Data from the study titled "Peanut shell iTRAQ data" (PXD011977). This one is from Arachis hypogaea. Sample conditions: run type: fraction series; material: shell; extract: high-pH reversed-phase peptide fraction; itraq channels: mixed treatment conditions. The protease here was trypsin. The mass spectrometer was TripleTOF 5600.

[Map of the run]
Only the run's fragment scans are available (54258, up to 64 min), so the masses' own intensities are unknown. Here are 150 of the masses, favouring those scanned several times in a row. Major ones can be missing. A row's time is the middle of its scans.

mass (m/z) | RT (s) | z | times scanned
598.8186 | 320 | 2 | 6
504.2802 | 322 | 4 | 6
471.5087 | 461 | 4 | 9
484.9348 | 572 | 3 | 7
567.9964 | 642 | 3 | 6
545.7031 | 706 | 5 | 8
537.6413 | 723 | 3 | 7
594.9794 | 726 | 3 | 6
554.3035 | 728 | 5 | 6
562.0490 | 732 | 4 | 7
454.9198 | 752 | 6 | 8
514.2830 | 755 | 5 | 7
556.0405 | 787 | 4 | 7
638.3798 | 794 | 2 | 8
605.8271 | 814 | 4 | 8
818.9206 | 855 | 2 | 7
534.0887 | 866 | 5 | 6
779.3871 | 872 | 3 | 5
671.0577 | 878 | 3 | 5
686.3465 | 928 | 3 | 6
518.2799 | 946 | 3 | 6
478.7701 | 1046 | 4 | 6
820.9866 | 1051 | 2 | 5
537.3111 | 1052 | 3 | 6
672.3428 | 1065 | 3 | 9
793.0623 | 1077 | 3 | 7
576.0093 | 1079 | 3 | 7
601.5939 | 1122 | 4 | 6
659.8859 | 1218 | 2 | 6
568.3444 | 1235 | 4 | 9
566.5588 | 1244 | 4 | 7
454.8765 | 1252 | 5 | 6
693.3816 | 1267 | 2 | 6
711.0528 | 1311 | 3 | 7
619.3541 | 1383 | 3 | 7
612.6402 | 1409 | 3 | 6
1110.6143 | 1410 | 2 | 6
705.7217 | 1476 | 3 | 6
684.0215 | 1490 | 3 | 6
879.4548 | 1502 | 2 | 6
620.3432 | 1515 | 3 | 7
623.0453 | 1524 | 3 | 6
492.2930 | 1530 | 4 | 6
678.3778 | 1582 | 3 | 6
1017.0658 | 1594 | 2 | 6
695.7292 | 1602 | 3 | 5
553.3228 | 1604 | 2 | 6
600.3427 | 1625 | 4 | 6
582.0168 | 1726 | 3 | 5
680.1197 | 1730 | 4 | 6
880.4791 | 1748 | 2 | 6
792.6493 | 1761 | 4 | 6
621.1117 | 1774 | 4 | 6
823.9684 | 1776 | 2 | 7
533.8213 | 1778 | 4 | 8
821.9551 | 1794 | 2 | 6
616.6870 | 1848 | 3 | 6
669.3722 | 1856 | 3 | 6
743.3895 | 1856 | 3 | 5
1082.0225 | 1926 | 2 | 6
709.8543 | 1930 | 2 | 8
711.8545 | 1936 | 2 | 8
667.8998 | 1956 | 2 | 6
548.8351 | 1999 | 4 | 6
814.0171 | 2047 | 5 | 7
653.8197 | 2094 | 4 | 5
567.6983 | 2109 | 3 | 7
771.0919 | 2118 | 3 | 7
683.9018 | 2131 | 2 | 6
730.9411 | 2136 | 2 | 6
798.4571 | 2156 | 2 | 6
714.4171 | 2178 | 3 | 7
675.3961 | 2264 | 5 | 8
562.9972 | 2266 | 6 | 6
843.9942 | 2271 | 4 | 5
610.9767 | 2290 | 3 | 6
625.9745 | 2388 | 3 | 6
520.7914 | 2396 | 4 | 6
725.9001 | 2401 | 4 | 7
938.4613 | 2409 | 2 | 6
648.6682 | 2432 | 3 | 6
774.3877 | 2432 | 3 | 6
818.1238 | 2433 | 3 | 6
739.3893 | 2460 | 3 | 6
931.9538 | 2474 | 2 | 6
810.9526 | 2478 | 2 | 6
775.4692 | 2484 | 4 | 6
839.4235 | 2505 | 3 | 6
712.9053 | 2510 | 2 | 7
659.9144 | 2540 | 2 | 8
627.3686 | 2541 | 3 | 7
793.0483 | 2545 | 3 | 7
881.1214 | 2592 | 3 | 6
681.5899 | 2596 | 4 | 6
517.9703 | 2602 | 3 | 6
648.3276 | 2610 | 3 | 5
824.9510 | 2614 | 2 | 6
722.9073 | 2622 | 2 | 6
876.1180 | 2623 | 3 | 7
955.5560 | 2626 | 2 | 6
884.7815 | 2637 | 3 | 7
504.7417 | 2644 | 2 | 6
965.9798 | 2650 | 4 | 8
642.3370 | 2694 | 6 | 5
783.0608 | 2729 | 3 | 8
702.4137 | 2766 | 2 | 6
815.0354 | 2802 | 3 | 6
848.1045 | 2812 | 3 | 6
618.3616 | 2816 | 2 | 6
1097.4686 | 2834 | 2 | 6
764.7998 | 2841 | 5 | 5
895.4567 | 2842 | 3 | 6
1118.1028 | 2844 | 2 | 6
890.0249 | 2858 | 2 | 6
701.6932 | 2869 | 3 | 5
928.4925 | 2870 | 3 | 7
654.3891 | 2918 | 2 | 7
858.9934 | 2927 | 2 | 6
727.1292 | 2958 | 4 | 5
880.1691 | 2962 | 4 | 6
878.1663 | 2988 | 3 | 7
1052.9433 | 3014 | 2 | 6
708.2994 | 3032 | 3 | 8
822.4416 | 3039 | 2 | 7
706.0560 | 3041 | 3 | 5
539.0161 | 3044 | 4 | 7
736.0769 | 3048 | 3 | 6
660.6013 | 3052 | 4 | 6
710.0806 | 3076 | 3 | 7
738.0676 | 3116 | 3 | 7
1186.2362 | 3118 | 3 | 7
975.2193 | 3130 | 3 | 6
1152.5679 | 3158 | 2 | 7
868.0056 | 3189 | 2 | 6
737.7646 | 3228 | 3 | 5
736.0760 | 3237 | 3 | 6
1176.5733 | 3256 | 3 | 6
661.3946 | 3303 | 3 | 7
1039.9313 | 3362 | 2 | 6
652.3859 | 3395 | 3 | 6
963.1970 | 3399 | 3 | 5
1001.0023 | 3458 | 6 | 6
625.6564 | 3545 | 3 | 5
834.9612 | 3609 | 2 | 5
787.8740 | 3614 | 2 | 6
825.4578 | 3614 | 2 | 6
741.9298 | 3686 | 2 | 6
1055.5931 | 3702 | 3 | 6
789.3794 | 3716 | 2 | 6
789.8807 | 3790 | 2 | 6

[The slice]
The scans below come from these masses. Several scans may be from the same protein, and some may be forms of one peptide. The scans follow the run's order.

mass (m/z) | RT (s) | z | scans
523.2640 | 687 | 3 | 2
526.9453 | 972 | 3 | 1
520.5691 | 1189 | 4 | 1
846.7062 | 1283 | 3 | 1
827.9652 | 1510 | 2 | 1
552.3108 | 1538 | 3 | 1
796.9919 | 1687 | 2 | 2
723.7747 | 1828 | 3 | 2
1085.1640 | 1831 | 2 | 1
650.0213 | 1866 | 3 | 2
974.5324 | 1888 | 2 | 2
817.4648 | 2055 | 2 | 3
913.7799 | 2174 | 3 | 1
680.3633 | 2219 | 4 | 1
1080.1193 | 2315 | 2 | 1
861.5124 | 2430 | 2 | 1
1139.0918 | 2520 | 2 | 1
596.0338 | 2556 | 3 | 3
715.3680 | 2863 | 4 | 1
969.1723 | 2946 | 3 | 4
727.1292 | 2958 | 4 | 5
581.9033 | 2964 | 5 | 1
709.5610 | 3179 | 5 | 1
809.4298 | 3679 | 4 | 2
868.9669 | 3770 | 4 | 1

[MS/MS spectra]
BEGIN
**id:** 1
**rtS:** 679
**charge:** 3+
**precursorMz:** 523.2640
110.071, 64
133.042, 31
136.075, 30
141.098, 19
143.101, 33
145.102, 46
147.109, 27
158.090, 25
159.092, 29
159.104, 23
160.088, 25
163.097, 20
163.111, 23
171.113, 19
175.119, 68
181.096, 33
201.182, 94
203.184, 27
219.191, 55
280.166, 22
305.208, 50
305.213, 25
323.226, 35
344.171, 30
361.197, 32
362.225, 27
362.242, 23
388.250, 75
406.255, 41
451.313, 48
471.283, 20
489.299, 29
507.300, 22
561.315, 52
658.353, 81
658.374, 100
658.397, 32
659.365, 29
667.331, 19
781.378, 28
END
Matches:
1) [iTRAQ8plex]-TTC[Carbamidomethyl]NEPTVWR (confidence 0.99)
From: Uncharacterized protein (Ahy_B05g074348, A0A444YYM3)
Fragment annotation:
m/z 175.119: y1
m/z 361.197: y2
m/z 561.315: y4
m/z 658.374: y5
m/z 406.255: b1
m/z 507.300: b2
m/z 667.331: b3
m/z 781.378: b4
m/z 158.090: y1-NH3
m/z 344.171: y2-NH3
m/z 489.299: b2-H2O
m/z 133.042: Imm-C(cam)
m/z 159.092: Imm-W
m/z 305.213: whole tag

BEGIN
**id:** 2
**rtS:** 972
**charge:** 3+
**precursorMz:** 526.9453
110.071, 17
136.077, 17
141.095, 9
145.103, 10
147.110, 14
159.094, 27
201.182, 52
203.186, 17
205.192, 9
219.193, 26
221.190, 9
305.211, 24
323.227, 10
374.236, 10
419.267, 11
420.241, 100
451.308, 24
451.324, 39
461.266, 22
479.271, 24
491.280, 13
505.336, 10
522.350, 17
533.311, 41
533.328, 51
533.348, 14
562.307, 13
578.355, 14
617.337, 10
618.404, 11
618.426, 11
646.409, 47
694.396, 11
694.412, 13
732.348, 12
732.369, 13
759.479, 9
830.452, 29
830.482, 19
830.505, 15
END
Matches:
1) [iTRAQ8plex]-GEAWVN[Deamidated]GQSIGR (confidence 0.25)
From: Beta-galactosidase (Ahy_A08g039298, A0A445BVV8), if the peptide is right
Fragment annotation:
m/z 617.337: y6
m/z 732.369: y7
m/z 491.280: b2
m/z 562.307: b3
m/z 159.094: Imm-W
m/z 305.211: whole tag

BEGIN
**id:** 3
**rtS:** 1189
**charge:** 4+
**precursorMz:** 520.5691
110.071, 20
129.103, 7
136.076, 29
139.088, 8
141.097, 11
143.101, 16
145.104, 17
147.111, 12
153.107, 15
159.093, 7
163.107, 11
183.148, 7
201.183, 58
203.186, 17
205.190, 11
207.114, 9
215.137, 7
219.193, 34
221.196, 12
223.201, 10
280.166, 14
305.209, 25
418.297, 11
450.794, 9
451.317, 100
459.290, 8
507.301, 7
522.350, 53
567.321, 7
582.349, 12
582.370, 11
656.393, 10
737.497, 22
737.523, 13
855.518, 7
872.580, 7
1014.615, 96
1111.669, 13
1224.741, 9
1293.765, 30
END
Matches:
1) [iTRAQ8plex]-K[iTRAQ8plex]YNPISFVAK[iTRAQ8plex] (confidence 0.99)
From: Alpha-L-arabinofuranosidase B arabinose-binding domain-containing protein (Ahy_B03g068278, A0A445A9K8)
Fragment annotation:
m/z 451.317: y1
m/z 522.350: y2
m/z 855.518: y5
m/z 737.523: b1
m/z 450.794: b2++
m/z 1014.615: b3
m/z 1111.669: b4
m/z 1224.741: b5
m/z 656.393: b6++
m/z 1293.765: b6-H2O
m/z 872.580: a2
m/z 136.076: Imm-Y
m/z 305.209: whole tag

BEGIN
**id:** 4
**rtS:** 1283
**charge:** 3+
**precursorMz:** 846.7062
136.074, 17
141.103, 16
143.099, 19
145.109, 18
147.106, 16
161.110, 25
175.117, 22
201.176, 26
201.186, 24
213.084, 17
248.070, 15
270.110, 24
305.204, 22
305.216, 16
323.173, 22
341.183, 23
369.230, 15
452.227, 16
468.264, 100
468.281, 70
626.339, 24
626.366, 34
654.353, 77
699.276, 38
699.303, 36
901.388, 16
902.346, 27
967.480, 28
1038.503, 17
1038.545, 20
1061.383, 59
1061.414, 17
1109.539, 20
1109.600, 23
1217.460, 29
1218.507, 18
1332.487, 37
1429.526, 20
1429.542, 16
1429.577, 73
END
Matches:
1) [iTRAQ8plex]-YWPTN[Deamidated]AAPN[Deamidated]GVC[Carbamidomethyl]SDSC[Carbamidomethyl]NYR (confidence 0.95)
From: a variant or close relative of Beta-galactosidase (Ahy_A08g039298, A0A445BVV8)
Fragment annotation:
m/z 175.117: y1
m/z 452.227: y3
m/z 699.276: y5
m/z 1061.383: y8
m/z 1217.460: y10
m/z 1332.487: y11
m/z 1429.542: y12
m/z 468.281: b1
m/z 654.353: b2
m/z 967.480: b5
m/z 1038.503: b6
m/z 1109.539: b7
m/z 626.366: a2
m/z 213.084: int PN[Deamidated]
m/z 248.070: int C[Carbamidomethyl]S
m/z 136.074: Imm-Y

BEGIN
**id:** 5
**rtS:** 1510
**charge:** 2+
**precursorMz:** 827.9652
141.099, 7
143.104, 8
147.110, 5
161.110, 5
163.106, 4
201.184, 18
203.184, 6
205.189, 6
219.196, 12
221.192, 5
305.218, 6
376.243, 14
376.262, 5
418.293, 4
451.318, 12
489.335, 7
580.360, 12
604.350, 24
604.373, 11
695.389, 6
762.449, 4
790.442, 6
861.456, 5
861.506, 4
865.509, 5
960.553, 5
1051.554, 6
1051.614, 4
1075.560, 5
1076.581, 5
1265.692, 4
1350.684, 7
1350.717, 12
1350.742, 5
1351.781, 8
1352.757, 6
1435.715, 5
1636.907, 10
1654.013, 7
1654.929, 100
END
Matches:
1) [iTRAQ8plex]-ALDWAVDEK[iTRAQ8plex] (confidence 0.99)
From: Clp R domain-containing protein (Ahy_A05g023880, A0A445D4R1)
Fragment annotation:
m/z 451.318: y1
m/z 580.360: y2
m/z 695.389: y3
m/z 865.509: y5
m/z 1051.554: y6
m/z 376.243: b1
m/z 489.335: b2
m/z 604.350: b3
m/z 790.442: b4
m/z 960.553: b6
m/z 1075.560: b7
m/z 762.449: a4
m/z 1654.929: precursor

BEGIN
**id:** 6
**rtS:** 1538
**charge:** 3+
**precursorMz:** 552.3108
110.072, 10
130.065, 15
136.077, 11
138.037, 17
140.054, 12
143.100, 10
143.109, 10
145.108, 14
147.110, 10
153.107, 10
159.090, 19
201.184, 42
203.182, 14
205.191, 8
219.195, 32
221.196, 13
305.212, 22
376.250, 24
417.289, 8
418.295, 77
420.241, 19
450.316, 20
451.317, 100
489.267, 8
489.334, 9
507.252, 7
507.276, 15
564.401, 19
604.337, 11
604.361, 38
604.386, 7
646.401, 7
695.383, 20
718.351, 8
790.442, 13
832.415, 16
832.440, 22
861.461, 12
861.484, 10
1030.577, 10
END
The same neutral mass as scan 5, at another charge and at about the same time. Recurring here: that scan's b1, b2, b3, b4, y1 and y3.
Matches:
1) [iTRAQ8plex]-ALDWAVDEK[iTRAQ8plex] (confidence 0.99)
From: Clp R domain-containing protein (Ahy_A05g023880, A0A445D4R1)
Fragment annotation:
m/z 451.317: y1
m/z 695.383: y3
m/z 376.250: b1
m/z 489.334: b2
m/z 604.361: b3
m/z 790.442: b4
m/z 861.484: b5
m/z 159.090: Imm-W
m/z 305.212: whole tag

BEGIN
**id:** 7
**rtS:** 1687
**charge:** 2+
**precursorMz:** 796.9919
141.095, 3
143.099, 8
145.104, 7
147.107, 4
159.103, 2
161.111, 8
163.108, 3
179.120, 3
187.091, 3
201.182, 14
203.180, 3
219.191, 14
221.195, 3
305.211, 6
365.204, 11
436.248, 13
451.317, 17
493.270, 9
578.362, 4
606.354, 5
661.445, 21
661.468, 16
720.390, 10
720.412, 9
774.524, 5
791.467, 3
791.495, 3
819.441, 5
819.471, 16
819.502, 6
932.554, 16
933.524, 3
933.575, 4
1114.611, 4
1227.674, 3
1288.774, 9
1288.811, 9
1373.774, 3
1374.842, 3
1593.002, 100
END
Matches:
1) [iTRAQ8plex]-MGINVIPLK[iTRAQ8plex] (confidence 0.90)
From: Synaptotagmin (Ahy_A03g016421, A0A445E374)
Fragment annotation:
m/z 451.317: y1
m/z 661.445: y3
m/z 774.524: y4
m/z 436.248: b1
m/z 493.270: b2
m/z 606.354: b3
m/z 720.412: b4
m/z 819.471: b5
m/z 932.554: b6
m/z 578.362: a3
m/z 791.467: a5
m/z 305.211: whole tag

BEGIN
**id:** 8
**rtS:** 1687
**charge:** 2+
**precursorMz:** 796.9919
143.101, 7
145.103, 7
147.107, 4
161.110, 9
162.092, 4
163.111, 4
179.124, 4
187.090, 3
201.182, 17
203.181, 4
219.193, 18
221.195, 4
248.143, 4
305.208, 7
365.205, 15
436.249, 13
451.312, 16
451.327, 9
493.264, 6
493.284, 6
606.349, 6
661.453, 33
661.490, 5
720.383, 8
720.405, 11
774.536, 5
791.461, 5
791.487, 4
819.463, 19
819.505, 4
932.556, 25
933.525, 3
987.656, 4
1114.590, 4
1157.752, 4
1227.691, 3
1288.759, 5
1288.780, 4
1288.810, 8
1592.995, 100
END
The same precursor as scan 7 and at about the same time. Shared peaks include that scan's b1, b3, b4, b5, b6, y1, y3 and y4.
Matches:
1) [iTRAQ8plex]-MGINVIPLK[iTRAQ8plex] (confidence 0.90)
From: Synaptotagmin (Ahy_A03g016421, A0A445E374)
Fragment annotation:
m/z 451.312: y1
m/z 661.453: y3
m/z 774.536: y4
m/z 987.656: y6
m/z 1157.752: y8
m/z 436.249: b1
m/z 493.284: b2
m/z 606.349: b3
m/z 720.405: b4
m/z 819.463: b5
m/z 932.556: b6
m/z 1592.995: precursor

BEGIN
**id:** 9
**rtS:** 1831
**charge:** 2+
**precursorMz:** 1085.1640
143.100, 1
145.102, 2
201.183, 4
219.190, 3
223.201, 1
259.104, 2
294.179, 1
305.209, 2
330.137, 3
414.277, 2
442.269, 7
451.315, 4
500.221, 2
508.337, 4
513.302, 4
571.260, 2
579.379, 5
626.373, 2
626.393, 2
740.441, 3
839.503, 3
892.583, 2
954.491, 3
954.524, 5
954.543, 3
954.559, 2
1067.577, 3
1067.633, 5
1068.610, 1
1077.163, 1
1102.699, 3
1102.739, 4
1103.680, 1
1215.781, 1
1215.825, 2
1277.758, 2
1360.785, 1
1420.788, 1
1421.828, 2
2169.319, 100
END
Matches:
1) [iTRAQ8plex]-HALNVDIPITLVAGK[iTRAQ8plex] (confidence 0.99)
From: Beta-galactosidase (Ahy_A08g039298, A0A445BVV8)
Fragment annotation:
m/z 451.315: y1
m/z 508.337: y2
m/z 579.379: y3
m/z 892.583: y6
m/z 1102.699: y8
m/z 1215.781: y9
m/z 442.269: b1
m/z 513.302: b2
m/z 626.393: b3
m/z 740.441: b4
m/z 839.503: b5
m/z 954.524: b6
m/z 1067.633: b7
m/z 1277.758: b9
m/z 1360.785: b10-H2O
m/z 414.277: a1
m/z 2169.319: precursor
m/z 305.209: whole tag

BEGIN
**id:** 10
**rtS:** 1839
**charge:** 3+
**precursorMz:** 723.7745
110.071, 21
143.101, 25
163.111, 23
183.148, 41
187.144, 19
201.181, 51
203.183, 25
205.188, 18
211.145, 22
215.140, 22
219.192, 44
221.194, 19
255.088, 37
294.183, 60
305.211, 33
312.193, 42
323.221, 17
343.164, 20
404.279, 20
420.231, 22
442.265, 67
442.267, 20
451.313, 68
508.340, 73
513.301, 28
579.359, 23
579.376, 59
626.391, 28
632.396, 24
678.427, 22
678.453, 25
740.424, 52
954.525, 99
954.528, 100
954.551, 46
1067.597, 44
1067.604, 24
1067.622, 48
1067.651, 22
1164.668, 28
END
Same neutral mass as scan 9, at another charge and at about the same time. Recurring here: that scan's b2, b3, b4, b6, b7, y1, y2 and y3.
Matches:
1) [iTRAQ8plex]-HALNVDIPITLVAGK[iTRAQ8plex] (confidence 0.99)
From: Beta-galactosidase (Ahy_A08g039298, A0A445BVV8)
Fragment annotation:
m/z 451.313: y1
m/z 508.340: y2
m/z 579.376: y3
m/z 678.453: y4
m/z 442.267: b1
m/z 513.301: b2
m/z 626.391: b3
m/z 740.424: b4
m/z 954.528: b6
m/z 1067.622: b7
m/z 1164.668: b8
m/z 294.183: int PIT-H2O
m/z 312.193: int PIT
m/z 110.071: Imm-H
m/z 305.211: whole tag

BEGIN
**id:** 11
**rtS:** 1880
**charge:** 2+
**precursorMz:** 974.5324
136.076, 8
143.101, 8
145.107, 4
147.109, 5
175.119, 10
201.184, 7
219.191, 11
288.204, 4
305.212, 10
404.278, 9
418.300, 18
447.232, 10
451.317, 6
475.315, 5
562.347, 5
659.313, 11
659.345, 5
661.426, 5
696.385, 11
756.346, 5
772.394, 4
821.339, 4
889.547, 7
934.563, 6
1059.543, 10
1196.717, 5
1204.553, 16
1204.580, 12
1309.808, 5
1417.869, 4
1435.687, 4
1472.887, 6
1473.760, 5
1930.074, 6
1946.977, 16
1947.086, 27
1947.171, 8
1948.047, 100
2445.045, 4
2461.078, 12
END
Matches:
1) [iTRAQ8plex]-VASVIDVSTPEELER (confidence 0.90)
From: 3-dehydroquinate synthase (Ahy_A10g047701, A0A445B392)
Fragment annotation:
m/z 175.119: y1
m/z 772.394: y6
m/z 1059.543: y9
m/z 1473.760: y13
m/z 404.278: b1
m/z 475.315: b2
m/z 562.347: b3
m/z 661.426: b4
m/z 889.547: b6

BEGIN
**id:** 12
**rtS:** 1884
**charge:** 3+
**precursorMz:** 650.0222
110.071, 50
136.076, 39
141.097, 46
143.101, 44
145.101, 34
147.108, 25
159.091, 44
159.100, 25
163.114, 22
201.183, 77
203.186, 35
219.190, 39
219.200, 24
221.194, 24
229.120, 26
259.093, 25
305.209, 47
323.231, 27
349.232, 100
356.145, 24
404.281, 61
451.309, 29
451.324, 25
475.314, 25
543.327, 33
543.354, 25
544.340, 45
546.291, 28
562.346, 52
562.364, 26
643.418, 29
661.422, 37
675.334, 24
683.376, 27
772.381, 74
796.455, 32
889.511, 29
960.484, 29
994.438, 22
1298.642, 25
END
The same neutral mass as scan 11, in a different charge state and at about the same time. Shared peaks include that scan's b1, b2, b3, b4 and y6.
Matches:
1) [iTRAQ8plex]-VASVIDVSTPEELER (confidence 0.99)
From: 3-dehydroquinate synthase (Ahy_A10g047701, A0A445B392)
Fragment annotation:
m/z 546.291: y4
m/z 675.334: y5
m/z 772.381: y6
m/z 404.281: b1
m/z 475.314: b2
m/z 562.346: b3
m/z 661.422: b4
m/z 544.340: b3-H2O
m/z 643.418: b4-H2O
m/z 356.145: int PEE

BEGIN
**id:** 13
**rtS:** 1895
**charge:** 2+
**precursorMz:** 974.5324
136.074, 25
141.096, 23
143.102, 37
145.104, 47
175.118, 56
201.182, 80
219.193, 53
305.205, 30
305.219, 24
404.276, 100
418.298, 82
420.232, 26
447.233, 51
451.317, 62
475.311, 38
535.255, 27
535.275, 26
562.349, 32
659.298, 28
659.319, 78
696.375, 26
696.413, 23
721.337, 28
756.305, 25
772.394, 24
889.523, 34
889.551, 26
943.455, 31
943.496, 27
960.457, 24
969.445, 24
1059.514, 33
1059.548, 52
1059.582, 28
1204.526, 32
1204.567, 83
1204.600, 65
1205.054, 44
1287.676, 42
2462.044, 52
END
Same precursor as scan 11 and at about the same time. Shared peaks include that scan's b1, b2, b3, y1, y6 and y9.
Matches:
1) [iTRAQ8plex]-VASVIDVSTPEELER (confidence 0.99)
From: 3-dehydroquinate synthase (Ahy_A10g047701, A0A445B392)
Fragment annotation:
m/z 175.118: y1
m/z 772.394: y6
m/z 960.457: y8
m/z 1059.548: y9
m/z 404.276: b1
m/z 475.311: b2
m/z 562.349: b3
m/z 889.523: b6
m/z 943.455: y8-NH3

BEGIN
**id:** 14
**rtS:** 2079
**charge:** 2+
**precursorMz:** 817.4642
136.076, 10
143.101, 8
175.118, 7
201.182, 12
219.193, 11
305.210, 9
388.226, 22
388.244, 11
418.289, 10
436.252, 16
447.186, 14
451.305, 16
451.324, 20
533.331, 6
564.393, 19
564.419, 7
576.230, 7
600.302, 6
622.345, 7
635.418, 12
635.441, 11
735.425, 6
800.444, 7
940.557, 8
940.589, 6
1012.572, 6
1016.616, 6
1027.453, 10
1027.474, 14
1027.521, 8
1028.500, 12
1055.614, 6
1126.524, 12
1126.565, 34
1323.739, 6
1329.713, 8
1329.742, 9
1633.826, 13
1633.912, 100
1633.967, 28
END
Matches: no peptide assigned

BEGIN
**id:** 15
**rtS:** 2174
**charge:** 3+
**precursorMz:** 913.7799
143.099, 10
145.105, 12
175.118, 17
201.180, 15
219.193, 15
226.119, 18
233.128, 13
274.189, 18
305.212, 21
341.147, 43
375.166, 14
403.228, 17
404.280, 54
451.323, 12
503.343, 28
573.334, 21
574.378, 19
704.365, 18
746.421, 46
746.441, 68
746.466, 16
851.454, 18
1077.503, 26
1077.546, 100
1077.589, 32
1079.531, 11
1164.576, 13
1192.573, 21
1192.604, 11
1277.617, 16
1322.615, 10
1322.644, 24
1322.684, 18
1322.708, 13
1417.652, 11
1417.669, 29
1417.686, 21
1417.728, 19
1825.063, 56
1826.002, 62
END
Matches:
1) [iTRAQ8plex]-VVAGDPYNSDPQDPEFMGIEVR (confidence 0.99)
From: Mg-protoporphyrin IX chelatase (Ahy_A03g011472, A0A445DQT9)
Fragment annotation:
m/z 175.118: y1
m/z 274.189: y2
m/z 403.228: y3
m/z 573.334: y5
m/z 704.365: y6
m/z 851.454: y7
m/z 1077.546: y9
m/z 1192.573: y10
m/z 1417.686: y12
m/z 404.280: b1
m/z 503.343: b2
m/z 574.378: b3
m/z 746.441: b5
m/z 1322.644: b10
m/z 226.119: int PQ
m/z 341.147: int DPQ
m/z 375.166: int PYN
m/z 305.212: whole tag

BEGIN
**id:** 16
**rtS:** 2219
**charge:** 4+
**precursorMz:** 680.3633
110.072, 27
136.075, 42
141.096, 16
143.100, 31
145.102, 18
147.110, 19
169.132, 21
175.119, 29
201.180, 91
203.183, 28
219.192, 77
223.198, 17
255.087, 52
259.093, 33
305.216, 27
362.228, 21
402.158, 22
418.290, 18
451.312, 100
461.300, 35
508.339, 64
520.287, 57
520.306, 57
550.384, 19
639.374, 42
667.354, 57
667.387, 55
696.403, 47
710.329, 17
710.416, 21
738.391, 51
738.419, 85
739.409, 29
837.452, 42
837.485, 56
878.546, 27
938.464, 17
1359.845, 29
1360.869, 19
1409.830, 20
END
Matches:
1) [iTRAQ8plex]-TNFAVPSGSNPVAIDFTGMGK[iTRAQ8plex] (confidence 0.90)
From: Beta-galactosidase (Ahy_A08g039298, A0A445BVV8)
Fragment annotation:
m/z 451.312: y1
m/z 508.339: y2
m/z 639.374: y3
m/z 696.403: y4
m/z 520.306: b2
m/z 738.419: b4
m/z 837.485: b5
m/z 710.416: a4
m/z 305.216: whole tag

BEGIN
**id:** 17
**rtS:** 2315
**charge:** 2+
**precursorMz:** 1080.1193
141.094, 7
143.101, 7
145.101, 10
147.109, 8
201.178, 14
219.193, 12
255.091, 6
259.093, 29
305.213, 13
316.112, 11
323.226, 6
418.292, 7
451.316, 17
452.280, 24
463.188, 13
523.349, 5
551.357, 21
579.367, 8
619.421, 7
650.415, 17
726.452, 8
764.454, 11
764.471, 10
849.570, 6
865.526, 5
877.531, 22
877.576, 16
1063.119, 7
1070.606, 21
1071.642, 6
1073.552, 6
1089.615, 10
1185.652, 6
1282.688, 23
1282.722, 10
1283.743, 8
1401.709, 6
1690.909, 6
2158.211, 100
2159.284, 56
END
Matches:
1) [iTRAQ8plex]-FVVNLPN[Deamidated]GTSVFQK[iTRAQ8plex] (confidence 0.99)
From: DUF7963 domain-containing protein (Ahy_B05g074165, A0A444YY68)
Fragment annotation:
m/z 451.316: y1
m/z 579.367: y2
m/z 726.452: y3
m/z 1070.606: y7
m/z 1185.652: y8
m/z 1282.688: y9
m/z 452.280: b1
m/z 551.357: b2
m/z 650.415: b3
m/z 764.454: b4
m/z 877.531: b5
m/z 1089.615: b7
m/z 1690.909: b13-H2O
m/z 523.349: a2
m/z 305.213: whole tag

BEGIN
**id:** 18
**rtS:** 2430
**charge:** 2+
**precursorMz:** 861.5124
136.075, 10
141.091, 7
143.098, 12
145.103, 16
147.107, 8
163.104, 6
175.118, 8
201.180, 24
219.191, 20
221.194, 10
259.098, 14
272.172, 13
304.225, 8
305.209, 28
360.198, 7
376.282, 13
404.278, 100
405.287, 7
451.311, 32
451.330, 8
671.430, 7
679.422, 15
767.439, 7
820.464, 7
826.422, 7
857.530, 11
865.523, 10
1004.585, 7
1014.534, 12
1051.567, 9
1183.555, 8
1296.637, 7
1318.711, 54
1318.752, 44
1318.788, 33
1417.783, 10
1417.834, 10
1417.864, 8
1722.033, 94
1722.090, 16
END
Matches:
1) [iTRAQ8plex]-VPGLWWVEK[iTRAQ8plex] (confidence 0.98)
From: Phospholipase A1 (Ahy_B03g066632, A0A445A4R0)
Fragment annotation:
m/z 451.311: y1
m/z 679.422: y3
m/z 865.523: y4
m/z 1051.567: y5
m/z 1318.752: y8
m/z 404.278: b1
m/z 671.430: b4
m/z 857.530: b5
m/z 376.282: a1
m/z 305.209: whole tag

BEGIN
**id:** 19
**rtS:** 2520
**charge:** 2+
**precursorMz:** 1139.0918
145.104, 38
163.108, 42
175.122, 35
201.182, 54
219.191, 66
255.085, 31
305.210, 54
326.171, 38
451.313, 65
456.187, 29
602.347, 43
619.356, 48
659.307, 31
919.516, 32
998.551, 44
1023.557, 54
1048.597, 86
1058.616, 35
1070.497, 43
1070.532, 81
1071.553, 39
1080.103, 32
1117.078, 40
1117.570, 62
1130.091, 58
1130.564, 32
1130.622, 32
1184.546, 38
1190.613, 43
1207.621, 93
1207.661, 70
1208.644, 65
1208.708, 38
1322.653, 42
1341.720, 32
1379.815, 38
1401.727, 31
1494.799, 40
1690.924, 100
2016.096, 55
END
Matches:
1) TC[Carbamidomethyl]PLDVIRDPSFIGSPVTFR (confidence 0.90)
From: Uncharacterized protein (Ahy_B05g074348, A0A444YYM3)
Fragment annotation:
m/z 175.122: y1
m/z 619.356: y5
m/z 1023.557: y9
m/z 1207.661: y11
m/z 1322.653: y12
m/z 1690.924: y15
m/z 2016.096: y18
m/z 1070.532: b9
m/z 1190.613: y11-NH3
m/z 1130.091: precursor-H2O++
m/z 1130.564: precursor-NH3++
m/z 326.171: int PLD

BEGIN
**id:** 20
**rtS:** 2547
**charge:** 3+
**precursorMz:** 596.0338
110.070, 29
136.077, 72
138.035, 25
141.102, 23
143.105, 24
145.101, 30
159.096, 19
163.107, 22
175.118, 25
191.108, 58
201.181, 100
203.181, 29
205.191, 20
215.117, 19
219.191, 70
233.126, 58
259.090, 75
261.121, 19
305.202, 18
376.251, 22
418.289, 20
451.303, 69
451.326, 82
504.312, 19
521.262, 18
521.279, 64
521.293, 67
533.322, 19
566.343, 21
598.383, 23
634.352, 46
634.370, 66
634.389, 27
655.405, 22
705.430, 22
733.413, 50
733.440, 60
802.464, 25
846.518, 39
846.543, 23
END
Matches:
1) [iTRAQ8plex]-TDLVILATGFK[iTRAQ8plex] (confidence 0.99)
From: Flavin-containing monooxygenase (Ahy_A06g030746, A0A445CXF2)
Fragment annotation:
m/z 451.326: y1
m/z 598.383: y2
m/z 655.405: y3
m/z 521.293: b2
m/z 634.370: b3
m/z 733.440: b4
m/z 846.518: b5

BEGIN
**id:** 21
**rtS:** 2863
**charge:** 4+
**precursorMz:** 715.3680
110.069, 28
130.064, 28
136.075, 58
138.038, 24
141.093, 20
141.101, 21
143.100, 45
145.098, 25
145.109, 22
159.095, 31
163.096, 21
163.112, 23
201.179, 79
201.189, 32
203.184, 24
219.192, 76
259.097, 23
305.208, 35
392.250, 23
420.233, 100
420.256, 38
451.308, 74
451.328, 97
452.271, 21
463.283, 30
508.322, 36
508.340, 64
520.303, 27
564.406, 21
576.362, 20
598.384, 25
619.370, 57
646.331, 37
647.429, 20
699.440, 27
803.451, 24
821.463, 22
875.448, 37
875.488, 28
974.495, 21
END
Matches:
1) [iTRAQ8plex]-DPETQVLEVDVYDWEQVGK[iTRAQ8plex] picked at isotope +1 (confidence 0.50)
2) [iTRAQ8plex]-DPETQVLEVDVYDWEQ[Deamidated]VGK[iTRAQ8plex] (confidence 0.20)
From: Synaptotagmin (Ahy_A03g016421, A0A445E374), if the peptide is right
Fragment annotation, assuming the first:
m/z 451.308: y1
m/z 508.340: y2
m/z 420.233: b1
m/z 646.331: b3
m/z 875.448: b5
m/z 974.495: b6
m/z 392.250: a1
m/z 136.075: Imm-Y
m/z 305.208: whole tag

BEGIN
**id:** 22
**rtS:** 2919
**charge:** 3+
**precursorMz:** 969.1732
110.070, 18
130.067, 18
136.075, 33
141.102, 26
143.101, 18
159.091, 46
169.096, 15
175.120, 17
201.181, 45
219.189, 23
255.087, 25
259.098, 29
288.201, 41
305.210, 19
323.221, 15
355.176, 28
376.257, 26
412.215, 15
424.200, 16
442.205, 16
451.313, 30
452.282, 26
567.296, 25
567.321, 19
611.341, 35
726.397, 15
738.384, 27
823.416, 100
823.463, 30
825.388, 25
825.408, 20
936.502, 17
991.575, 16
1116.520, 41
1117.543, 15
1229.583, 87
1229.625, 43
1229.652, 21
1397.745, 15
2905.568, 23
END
Matches:
1) [iTRAQ8plex]-FN[Deamidated]GNSYQLPAWSVSILPDC[Carbamidomethyl]K[iTRAQ8plex] (confidence 0.85)
From: Beta-galactosidase (Ahy_A08g039298, A0A445BVV8)
Fragment annotation:
m/z 451.313: y1
m/z 611.341: y2
m/z 823.416: y4
m/z 412.215: y4++
m/z 936.502: y5
m/z 452.282: b1
m/z 567.296: b2
m/z 738.384: b4
m/z 825.408: b5
m/z 1116.520: b7
m/z 1229.625: b8
m/z 355.176: y3-NH3++
m/z 141.102: int PA-CO
m/z 169.096: int PA
m/z 442.205: int PAWS
m/z 136.075: Imm-Y
m/z 159.091: Imm-W
m/z 305.210: whole tag

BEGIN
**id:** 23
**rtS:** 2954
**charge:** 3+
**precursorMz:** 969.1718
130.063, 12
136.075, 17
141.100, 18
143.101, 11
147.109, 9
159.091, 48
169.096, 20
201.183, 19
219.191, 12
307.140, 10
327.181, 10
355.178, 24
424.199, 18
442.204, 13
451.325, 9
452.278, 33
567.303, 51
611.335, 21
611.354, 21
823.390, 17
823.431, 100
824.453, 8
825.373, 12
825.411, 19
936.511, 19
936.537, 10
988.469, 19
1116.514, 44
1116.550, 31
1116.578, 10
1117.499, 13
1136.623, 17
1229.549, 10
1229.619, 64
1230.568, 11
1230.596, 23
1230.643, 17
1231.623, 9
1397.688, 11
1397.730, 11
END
The same precursor as scan 22. Recurring here: scan 22's b2, b5, b7, b8, y1, y2, y4 and y5.
Matches:
1) [iTRAQ8plex]-FN[Deamidated]GNSYQLPAWSVSILPDC[Carbamidomethyl]K[iTRAQ8plex] (confidence 0.95)
From: Beta-galactosidase (Ahy_A08g039298, A0A445BVV8)
Fragment annotation:
m/z 451.325: y1
m/z 611.354: y2
m/z 823.431: y4
m/z 936.511: y5
m/z 1136.623: y7
m/z 452.278: b1
m/z 567.303: b2
m/z 825.411: b5
m/z 988.469: b6
m/z 1116.514: b7
m/z 1229.619: b8
m/z 1397.688: b10
m/z 355.178: y3-NH3++
m/z 169.096: int PA
m/z 136.075: Imm-Y
m/z 159.091: Imm-W

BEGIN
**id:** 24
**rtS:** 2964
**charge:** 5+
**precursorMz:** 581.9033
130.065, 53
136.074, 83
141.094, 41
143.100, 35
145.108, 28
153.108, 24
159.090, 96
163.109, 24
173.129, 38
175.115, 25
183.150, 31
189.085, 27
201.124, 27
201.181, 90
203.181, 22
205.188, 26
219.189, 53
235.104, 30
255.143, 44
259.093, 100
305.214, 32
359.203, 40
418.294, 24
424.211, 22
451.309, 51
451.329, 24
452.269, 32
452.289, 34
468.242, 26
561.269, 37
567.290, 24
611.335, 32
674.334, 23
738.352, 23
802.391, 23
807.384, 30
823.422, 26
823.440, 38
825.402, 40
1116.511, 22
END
Matches:
1) [iTRAQ8plex]-FN[Deamidated]GNSYQLPAWSVSILPDC[Carbamidomethyl]K[iTRAQ8plex] (confidence 0.40)
2) [iTRAQ8plex]-FNGN[Deamidated]SYQLPAWSVSILPDC[Carbamidomethyl]K[iTRAQ8plex] (confidence 0.10)
From: Beta-galactosidase (Ahy_A08g039298, A0A445BVV8), if the peptide is right
Fragment annotation, assuming the first:
m/z 823.422: y4
m/z 452.289: b1
m/z 825.402: b5
m/z 1116.511: b7
m/z 807.384: b5-H2O
m/z 136.074: Imm-Y
m/z 159.090: Imm-W
m/z 305.214: whole tag

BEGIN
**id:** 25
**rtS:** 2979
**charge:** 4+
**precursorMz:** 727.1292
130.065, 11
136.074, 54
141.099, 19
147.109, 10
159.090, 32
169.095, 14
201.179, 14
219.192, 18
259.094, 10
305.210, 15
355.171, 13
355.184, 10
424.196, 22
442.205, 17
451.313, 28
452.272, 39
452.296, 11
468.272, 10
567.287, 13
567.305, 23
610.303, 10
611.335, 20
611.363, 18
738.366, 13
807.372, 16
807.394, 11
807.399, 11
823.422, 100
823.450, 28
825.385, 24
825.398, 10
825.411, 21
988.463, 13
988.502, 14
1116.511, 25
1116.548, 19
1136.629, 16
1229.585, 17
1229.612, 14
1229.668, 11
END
The same neutral mass as scan 23, at another charge and at about the same time. Recurring here: that scan's b2, b5, b6, b7, b8, y1, y4 and y7.
Matches:
1) [iTRAQ8plex]-FN[Deamidated]GNSYQLPAWSVSILPDC[Carbamidomethyl]K[iTRAQ8plex] (confidence 0.95)
From: Beta-galactosidase (Ahy_A08g039298, A0A445BVV8)
Fragment annotation:
m/z 451.313: y1
m/z 611.335: y2
m/z 823.422: y4
m/z 1136.629: y7
m/z 452.272: b1
m/z 567.305: b2
m/z 738.366: b4
m/z 825.398: b5
m/z 988.463: b6
m/z 1116.511: b7
m/z 1229.612: b8
m/z 355.184: y3-NH3++
m/z 807.394: b5-H2O
m/z 169.095: int PA
m/z 442.205: int PAWS
m/z 136.074: Imm-Y
m/z 159.090: Imm-W
m/z 305.210: whole tag

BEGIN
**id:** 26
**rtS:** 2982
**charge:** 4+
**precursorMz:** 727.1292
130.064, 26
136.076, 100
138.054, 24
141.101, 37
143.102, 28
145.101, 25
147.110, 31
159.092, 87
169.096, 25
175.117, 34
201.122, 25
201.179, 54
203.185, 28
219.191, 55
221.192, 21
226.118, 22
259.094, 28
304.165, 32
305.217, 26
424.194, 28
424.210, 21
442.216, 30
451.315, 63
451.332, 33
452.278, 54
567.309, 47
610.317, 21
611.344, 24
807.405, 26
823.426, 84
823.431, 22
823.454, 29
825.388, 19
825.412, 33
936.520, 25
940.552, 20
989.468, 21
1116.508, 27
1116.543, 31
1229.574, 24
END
Same precursor as scan 25 and at about the same time. Recurring here: that scan's b1, b2, b5, y1, y2 and y4.
Matches:
1) [iTRAQ8plex]-FN[Deamidated]GNSYQLPAWSVSILPDC[Carbamidomethyl]K[iTRAQ8plex] (confidence 0.90)
From: Beta-galactosidase (Ahy_A08g039298, A0A445BVV8)
Fragment annotation:
m/z 451.315: y1
m/z 611.344: y2
m/z 823.426: y4
m/z 936.520: y5
m/z 452.278: b1
m/z 567.309: b2
m/z 825.412: b5
m/z 1116.543: b7
m/z 807.405: b5-H2O
m/z 141.101: int PA-CO
m/z 169.096: int PA
m/z 201.122: int SI
m/z 136.076: Imm-Y
m/z 159.092: Imm-W

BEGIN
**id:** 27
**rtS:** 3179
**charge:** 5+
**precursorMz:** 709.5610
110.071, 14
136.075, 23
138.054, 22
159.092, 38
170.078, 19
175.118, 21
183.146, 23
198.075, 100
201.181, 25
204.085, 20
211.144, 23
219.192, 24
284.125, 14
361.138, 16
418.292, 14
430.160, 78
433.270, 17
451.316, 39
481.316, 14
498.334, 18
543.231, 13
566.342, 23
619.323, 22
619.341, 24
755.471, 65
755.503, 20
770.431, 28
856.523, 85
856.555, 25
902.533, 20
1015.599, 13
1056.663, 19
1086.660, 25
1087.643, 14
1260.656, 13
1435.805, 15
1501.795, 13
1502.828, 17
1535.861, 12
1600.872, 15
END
Matches:
1) [iTRAQ8plex]-QGEPLQPGVGYYVWPLWEDNGGLTLGHTR (confidence 0.60)
From: Uncharacterized protein (Ahy_B05g074348, A0A444YYM3), if the peptide is right
Fragment annotation:
m/z 175.118: y1
m/z 433.270: b1
m/z 619.341: b3
m/z 110.071: Imm-H
m/z 136.075: Imm-Y
m/z 159.092: Imm-W

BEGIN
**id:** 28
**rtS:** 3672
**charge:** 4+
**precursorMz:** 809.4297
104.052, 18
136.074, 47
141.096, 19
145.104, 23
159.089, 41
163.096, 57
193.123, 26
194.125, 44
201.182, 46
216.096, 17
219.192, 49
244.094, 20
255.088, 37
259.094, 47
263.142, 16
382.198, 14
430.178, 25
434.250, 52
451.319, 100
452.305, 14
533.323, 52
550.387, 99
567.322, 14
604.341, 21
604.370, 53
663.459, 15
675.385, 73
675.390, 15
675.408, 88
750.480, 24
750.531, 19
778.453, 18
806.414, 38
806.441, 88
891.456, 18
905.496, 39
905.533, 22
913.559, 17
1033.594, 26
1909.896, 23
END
Matches:
1) [iTRAQ8plex]-EVAAMVQNEGFWNELEAVYSIVK[iTRAQ8plex] (confidence 0.99)
From: DUF7963 domain-containing protein (Ahy_B05g074165, A0A444YY68)
Fragment annotation:
m/z 451.319: y1
m/z 550.387: y2
m/z 663.459: y3
m/z 913.559: y5
m/z 434.250: b1
m/z 533.323: b2
m/z 604.370: b3
m/z 675.390: b4
m/z 806.441: b5
m/z 905.496: b6
m/z 1909.896: b14
m/z 104.052: Imm-M
m/z 136.074: Imm-Y
m/z 159.089: Imm-W

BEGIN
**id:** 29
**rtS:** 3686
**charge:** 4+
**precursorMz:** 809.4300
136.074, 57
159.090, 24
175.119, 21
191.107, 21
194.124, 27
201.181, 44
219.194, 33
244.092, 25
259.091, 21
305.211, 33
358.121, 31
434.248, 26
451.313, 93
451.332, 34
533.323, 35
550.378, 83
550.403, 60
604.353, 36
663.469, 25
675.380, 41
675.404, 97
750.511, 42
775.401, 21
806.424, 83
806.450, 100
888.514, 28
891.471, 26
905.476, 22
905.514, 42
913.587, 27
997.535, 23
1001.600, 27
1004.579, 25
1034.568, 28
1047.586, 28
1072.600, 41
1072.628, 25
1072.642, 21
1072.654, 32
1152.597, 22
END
Same precursor as scan 28 and at about the same time. The peaks in common include scan 28's b1, b2, b4, b5, b6, y1, y2 and y3.
Matches:
1) [iTRAQ8plex]-EVAAMVQNEGFWNELEAVYSIVK[iTRAQ8plex] (confidence 0.90)
From: DUF7963 domain-containing protein (Ahy_B05g074165, A0A444YY68)
Fragment annotation:
m/z 451.313: y1
m/z 550.378: y2
m/z 663.469: y3
m/z 750.511: y4
m/z 434.248: b1
m/z 533.323: b2
m/z 604.353: b3
m/z 675.404: b4
m/z 806.450: b5
m/z 905.514: b6
m/z 244.092: int NE
m/z 136.074: Imm-Y
m/z 159.090: Imm-W
m/z 305.211: whole tag

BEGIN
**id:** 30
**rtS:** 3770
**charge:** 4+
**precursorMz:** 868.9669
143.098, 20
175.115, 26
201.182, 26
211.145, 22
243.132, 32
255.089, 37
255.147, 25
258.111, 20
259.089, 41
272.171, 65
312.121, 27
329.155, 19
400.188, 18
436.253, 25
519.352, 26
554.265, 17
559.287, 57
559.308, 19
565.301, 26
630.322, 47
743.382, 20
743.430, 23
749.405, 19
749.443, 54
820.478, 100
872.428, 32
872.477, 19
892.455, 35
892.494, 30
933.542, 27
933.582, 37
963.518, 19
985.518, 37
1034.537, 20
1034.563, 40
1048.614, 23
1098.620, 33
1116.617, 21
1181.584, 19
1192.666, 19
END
Matches:
1) [iTRAQ8plex]-TLTEALNSGQEATAQEALELLIELAGTEPR (confidence 0.90)
From: Mitogen-activated protein kinase (Ahy_B03g061716, A0A444ZRX3)
Fragment annotation:
m/z 272.171: y2
m/z 559.287: y5
m/z 630.322: y6
m/z 985.518: y9
m/z 1098.620: y10
m/z 519.352: b2
m/z 749.443: b4
m/z 820.478: b5
m/z 933.542: b6
m/z 255.147: y2-NH3
m/z 1116.617: b8-H2O
m/z 258.111: int QE

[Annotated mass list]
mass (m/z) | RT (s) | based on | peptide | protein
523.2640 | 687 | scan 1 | [iTRAQ8plex]-TTC[Carbamidomethyl]NEPTVWR | Uncharacterized protein (A0A444YYM3)
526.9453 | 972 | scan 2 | [iTRAQ8plex]-GEAWVN[Deamidated]GQSIGR (only a guess) | Beta-galactosidase (A0A445BVV8), if the peptide is right
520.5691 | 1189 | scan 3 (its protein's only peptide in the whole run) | [iTRAQ8plex]-K[iTRAQ8plex]YNPISFVAK[iTRAQ8plex] | Alpha-L-arabinofuranosidase B arabinose-binding domain-containing protein (A0A445A9K8) (rests on one peptide)
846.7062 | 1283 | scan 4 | [iTRAQ8plex]-YWPTN[Deamidated]AAPN[Deamidated]GVC[Carbamidomethyl]SDSC[Carbamidomethyl]NYR | a variant or close relative of Beta-galactosidase (A0A445BVV8)
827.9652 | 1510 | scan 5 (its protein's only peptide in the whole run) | [iTRAQ8plex]-ALDWAVDEK[iTRAQ8plex] | Clp R domain-containing protein (A0A445D4R1) (rests on one peptide)
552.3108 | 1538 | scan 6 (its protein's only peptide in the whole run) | [iTRAQ8plex]-ALDWAVDEK[iTRAQ8plex] | Clp R domain-containing protein (A0A445D4R1) (rests on one peptide)
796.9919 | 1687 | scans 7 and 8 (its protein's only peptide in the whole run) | [iTRAQ8plex]-MGINVIPLK[iTRAQ8plex] | Synaptotagmin (A0A445E374) (rests on one peptide)
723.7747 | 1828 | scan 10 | [iTRAQ8plex]-HALNVDIPITLVAGK[iTRAQ8plex] | Beta-galactosidase (A0A445BVV8)
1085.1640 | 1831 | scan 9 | [iTRAQ8plex]-HALNVDIPITLVAGK[iTRAQ8plex] | Beta-galactosidase (A0A445BVV8)
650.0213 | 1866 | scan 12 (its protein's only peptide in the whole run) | [iTRAQ8plex]-VASVIDVSTPEELER | 3-dehydroquinate synthase (A0A445B392) (rests on one peptide)
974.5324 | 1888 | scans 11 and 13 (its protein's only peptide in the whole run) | [iTRAQ8plex]-VASVIDVSTPEELER | 3-dehydroquinate synthase (A0A445B392) (rests on one peptide)
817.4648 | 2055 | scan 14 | unassigned | -
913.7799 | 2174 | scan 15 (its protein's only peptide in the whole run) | [iTRAQ8plex]-VVAGDPYNSDPQDPEFMGIEVR | Mg-protoporphyrin IX chelatase (A0A445DQT9) (rests on one peptide)
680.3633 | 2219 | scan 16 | [iTRAQ8plex]-TNFAVPSGSNPVAIDFTGMGK[iTRAQ8plex] | Beta-galactosidase (A0A445BVV8)
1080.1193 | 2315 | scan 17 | [iTRAQ8plex]-FVVNLPN[Deamidated]GTSVFQK[iTRAQ8plex] | DUF7963 domain-containing protein (A0A444YY68)
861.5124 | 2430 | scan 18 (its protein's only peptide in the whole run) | [iTRAQ8plex]-VPGLWWVEK[iTRAQ8plex] | Phospholipase A1 (A0A445A4R0) (rests on one peptide)
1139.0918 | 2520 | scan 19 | TC[Carbamidomethyl]PLDVIRDPSFIGSPVTFR | Uncharacterized protein (A0A444YYM3)
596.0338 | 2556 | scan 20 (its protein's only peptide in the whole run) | [iTRAQ8plex]-TDLVILATGFK[iTRAQ8plex] | Flavin-containing monooxygenase (A0A445CXF2) (rests on one peptide)
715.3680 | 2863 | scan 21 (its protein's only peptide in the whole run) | [iTRAQ8plex]-DPETQVLEVDVYDWEQVGK[iTRAQ8plex] picked at isotope +1 (uncertain) | Synaptotagmin (A0A445E374), if the peptide is right (rests on one peptide)
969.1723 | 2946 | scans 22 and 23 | [iTRAQ8plex]-FN[Deamidated]GNSYQLPAWSVSILPDC[Carbamidomethyl]K[iTRAQ8plex] | Beta-galactosidase (A0A445BVV8)
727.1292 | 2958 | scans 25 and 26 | [iTRAQ8plex]-FN[Deamidated]GNSYQLPAWSVSILPDC[Carbamidomethyl]K[iTRAQ8plex] | Beta-galactosidase (A0A445BVV8)
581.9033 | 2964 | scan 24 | [iTRAQ8plex]-FN[Deamidated]GNSYQLPAWSVSILPDC[Carbamidomethyl]K[iTRAQ8plex] (only a guess) | Beta-galactosidase (A0A445BVV8), if the peptide is right
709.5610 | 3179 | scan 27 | [iTRAQ8plex]-QGEPLQPGVGYYVWPLWEDNGGLTLGHTR (uncertain) | Uncharacterized protein (A0A444YYM3), if the peptide is right
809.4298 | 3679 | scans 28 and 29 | [iTRAQ8plex]-EVAAMVQNEGFWNELEAVYSIVK[iTRAQ8plex] | DUF7963 domain-containing protein (A0A444YY68)
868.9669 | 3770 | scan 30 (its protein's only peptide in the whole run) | [iTRAQ8plex]-TLTEALNSGQEATAQEALELLIELAGTEPR | Mitogen-activated protein kinase (A0A444ZRX3) (rests on one peptide)

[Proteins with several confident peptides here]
- Scans 1 and 19: 2 peptides of Uncharacterized protein (Ahy_B05g074348, A0A444YYM3). These scans cover residues 65-84 and 105-114 of its 210 residues. Scan 27 may belong here too.
- Scans 4, 9, 10, 16, 22, 23, 25 and 26: 4 peptides of Beta-galactosidase (Ahy_A08g039298, A0A445BVV8) or of its close relatives. Scans 2 and 24 may belong here too.
- Scans 17, 28 and 29: 2 peptides of DUF7963 domain-containing protein (Ahy_B05g074165, A0A444YY68). These scans cover residues 376-389 and 557-579 of its 832 residues.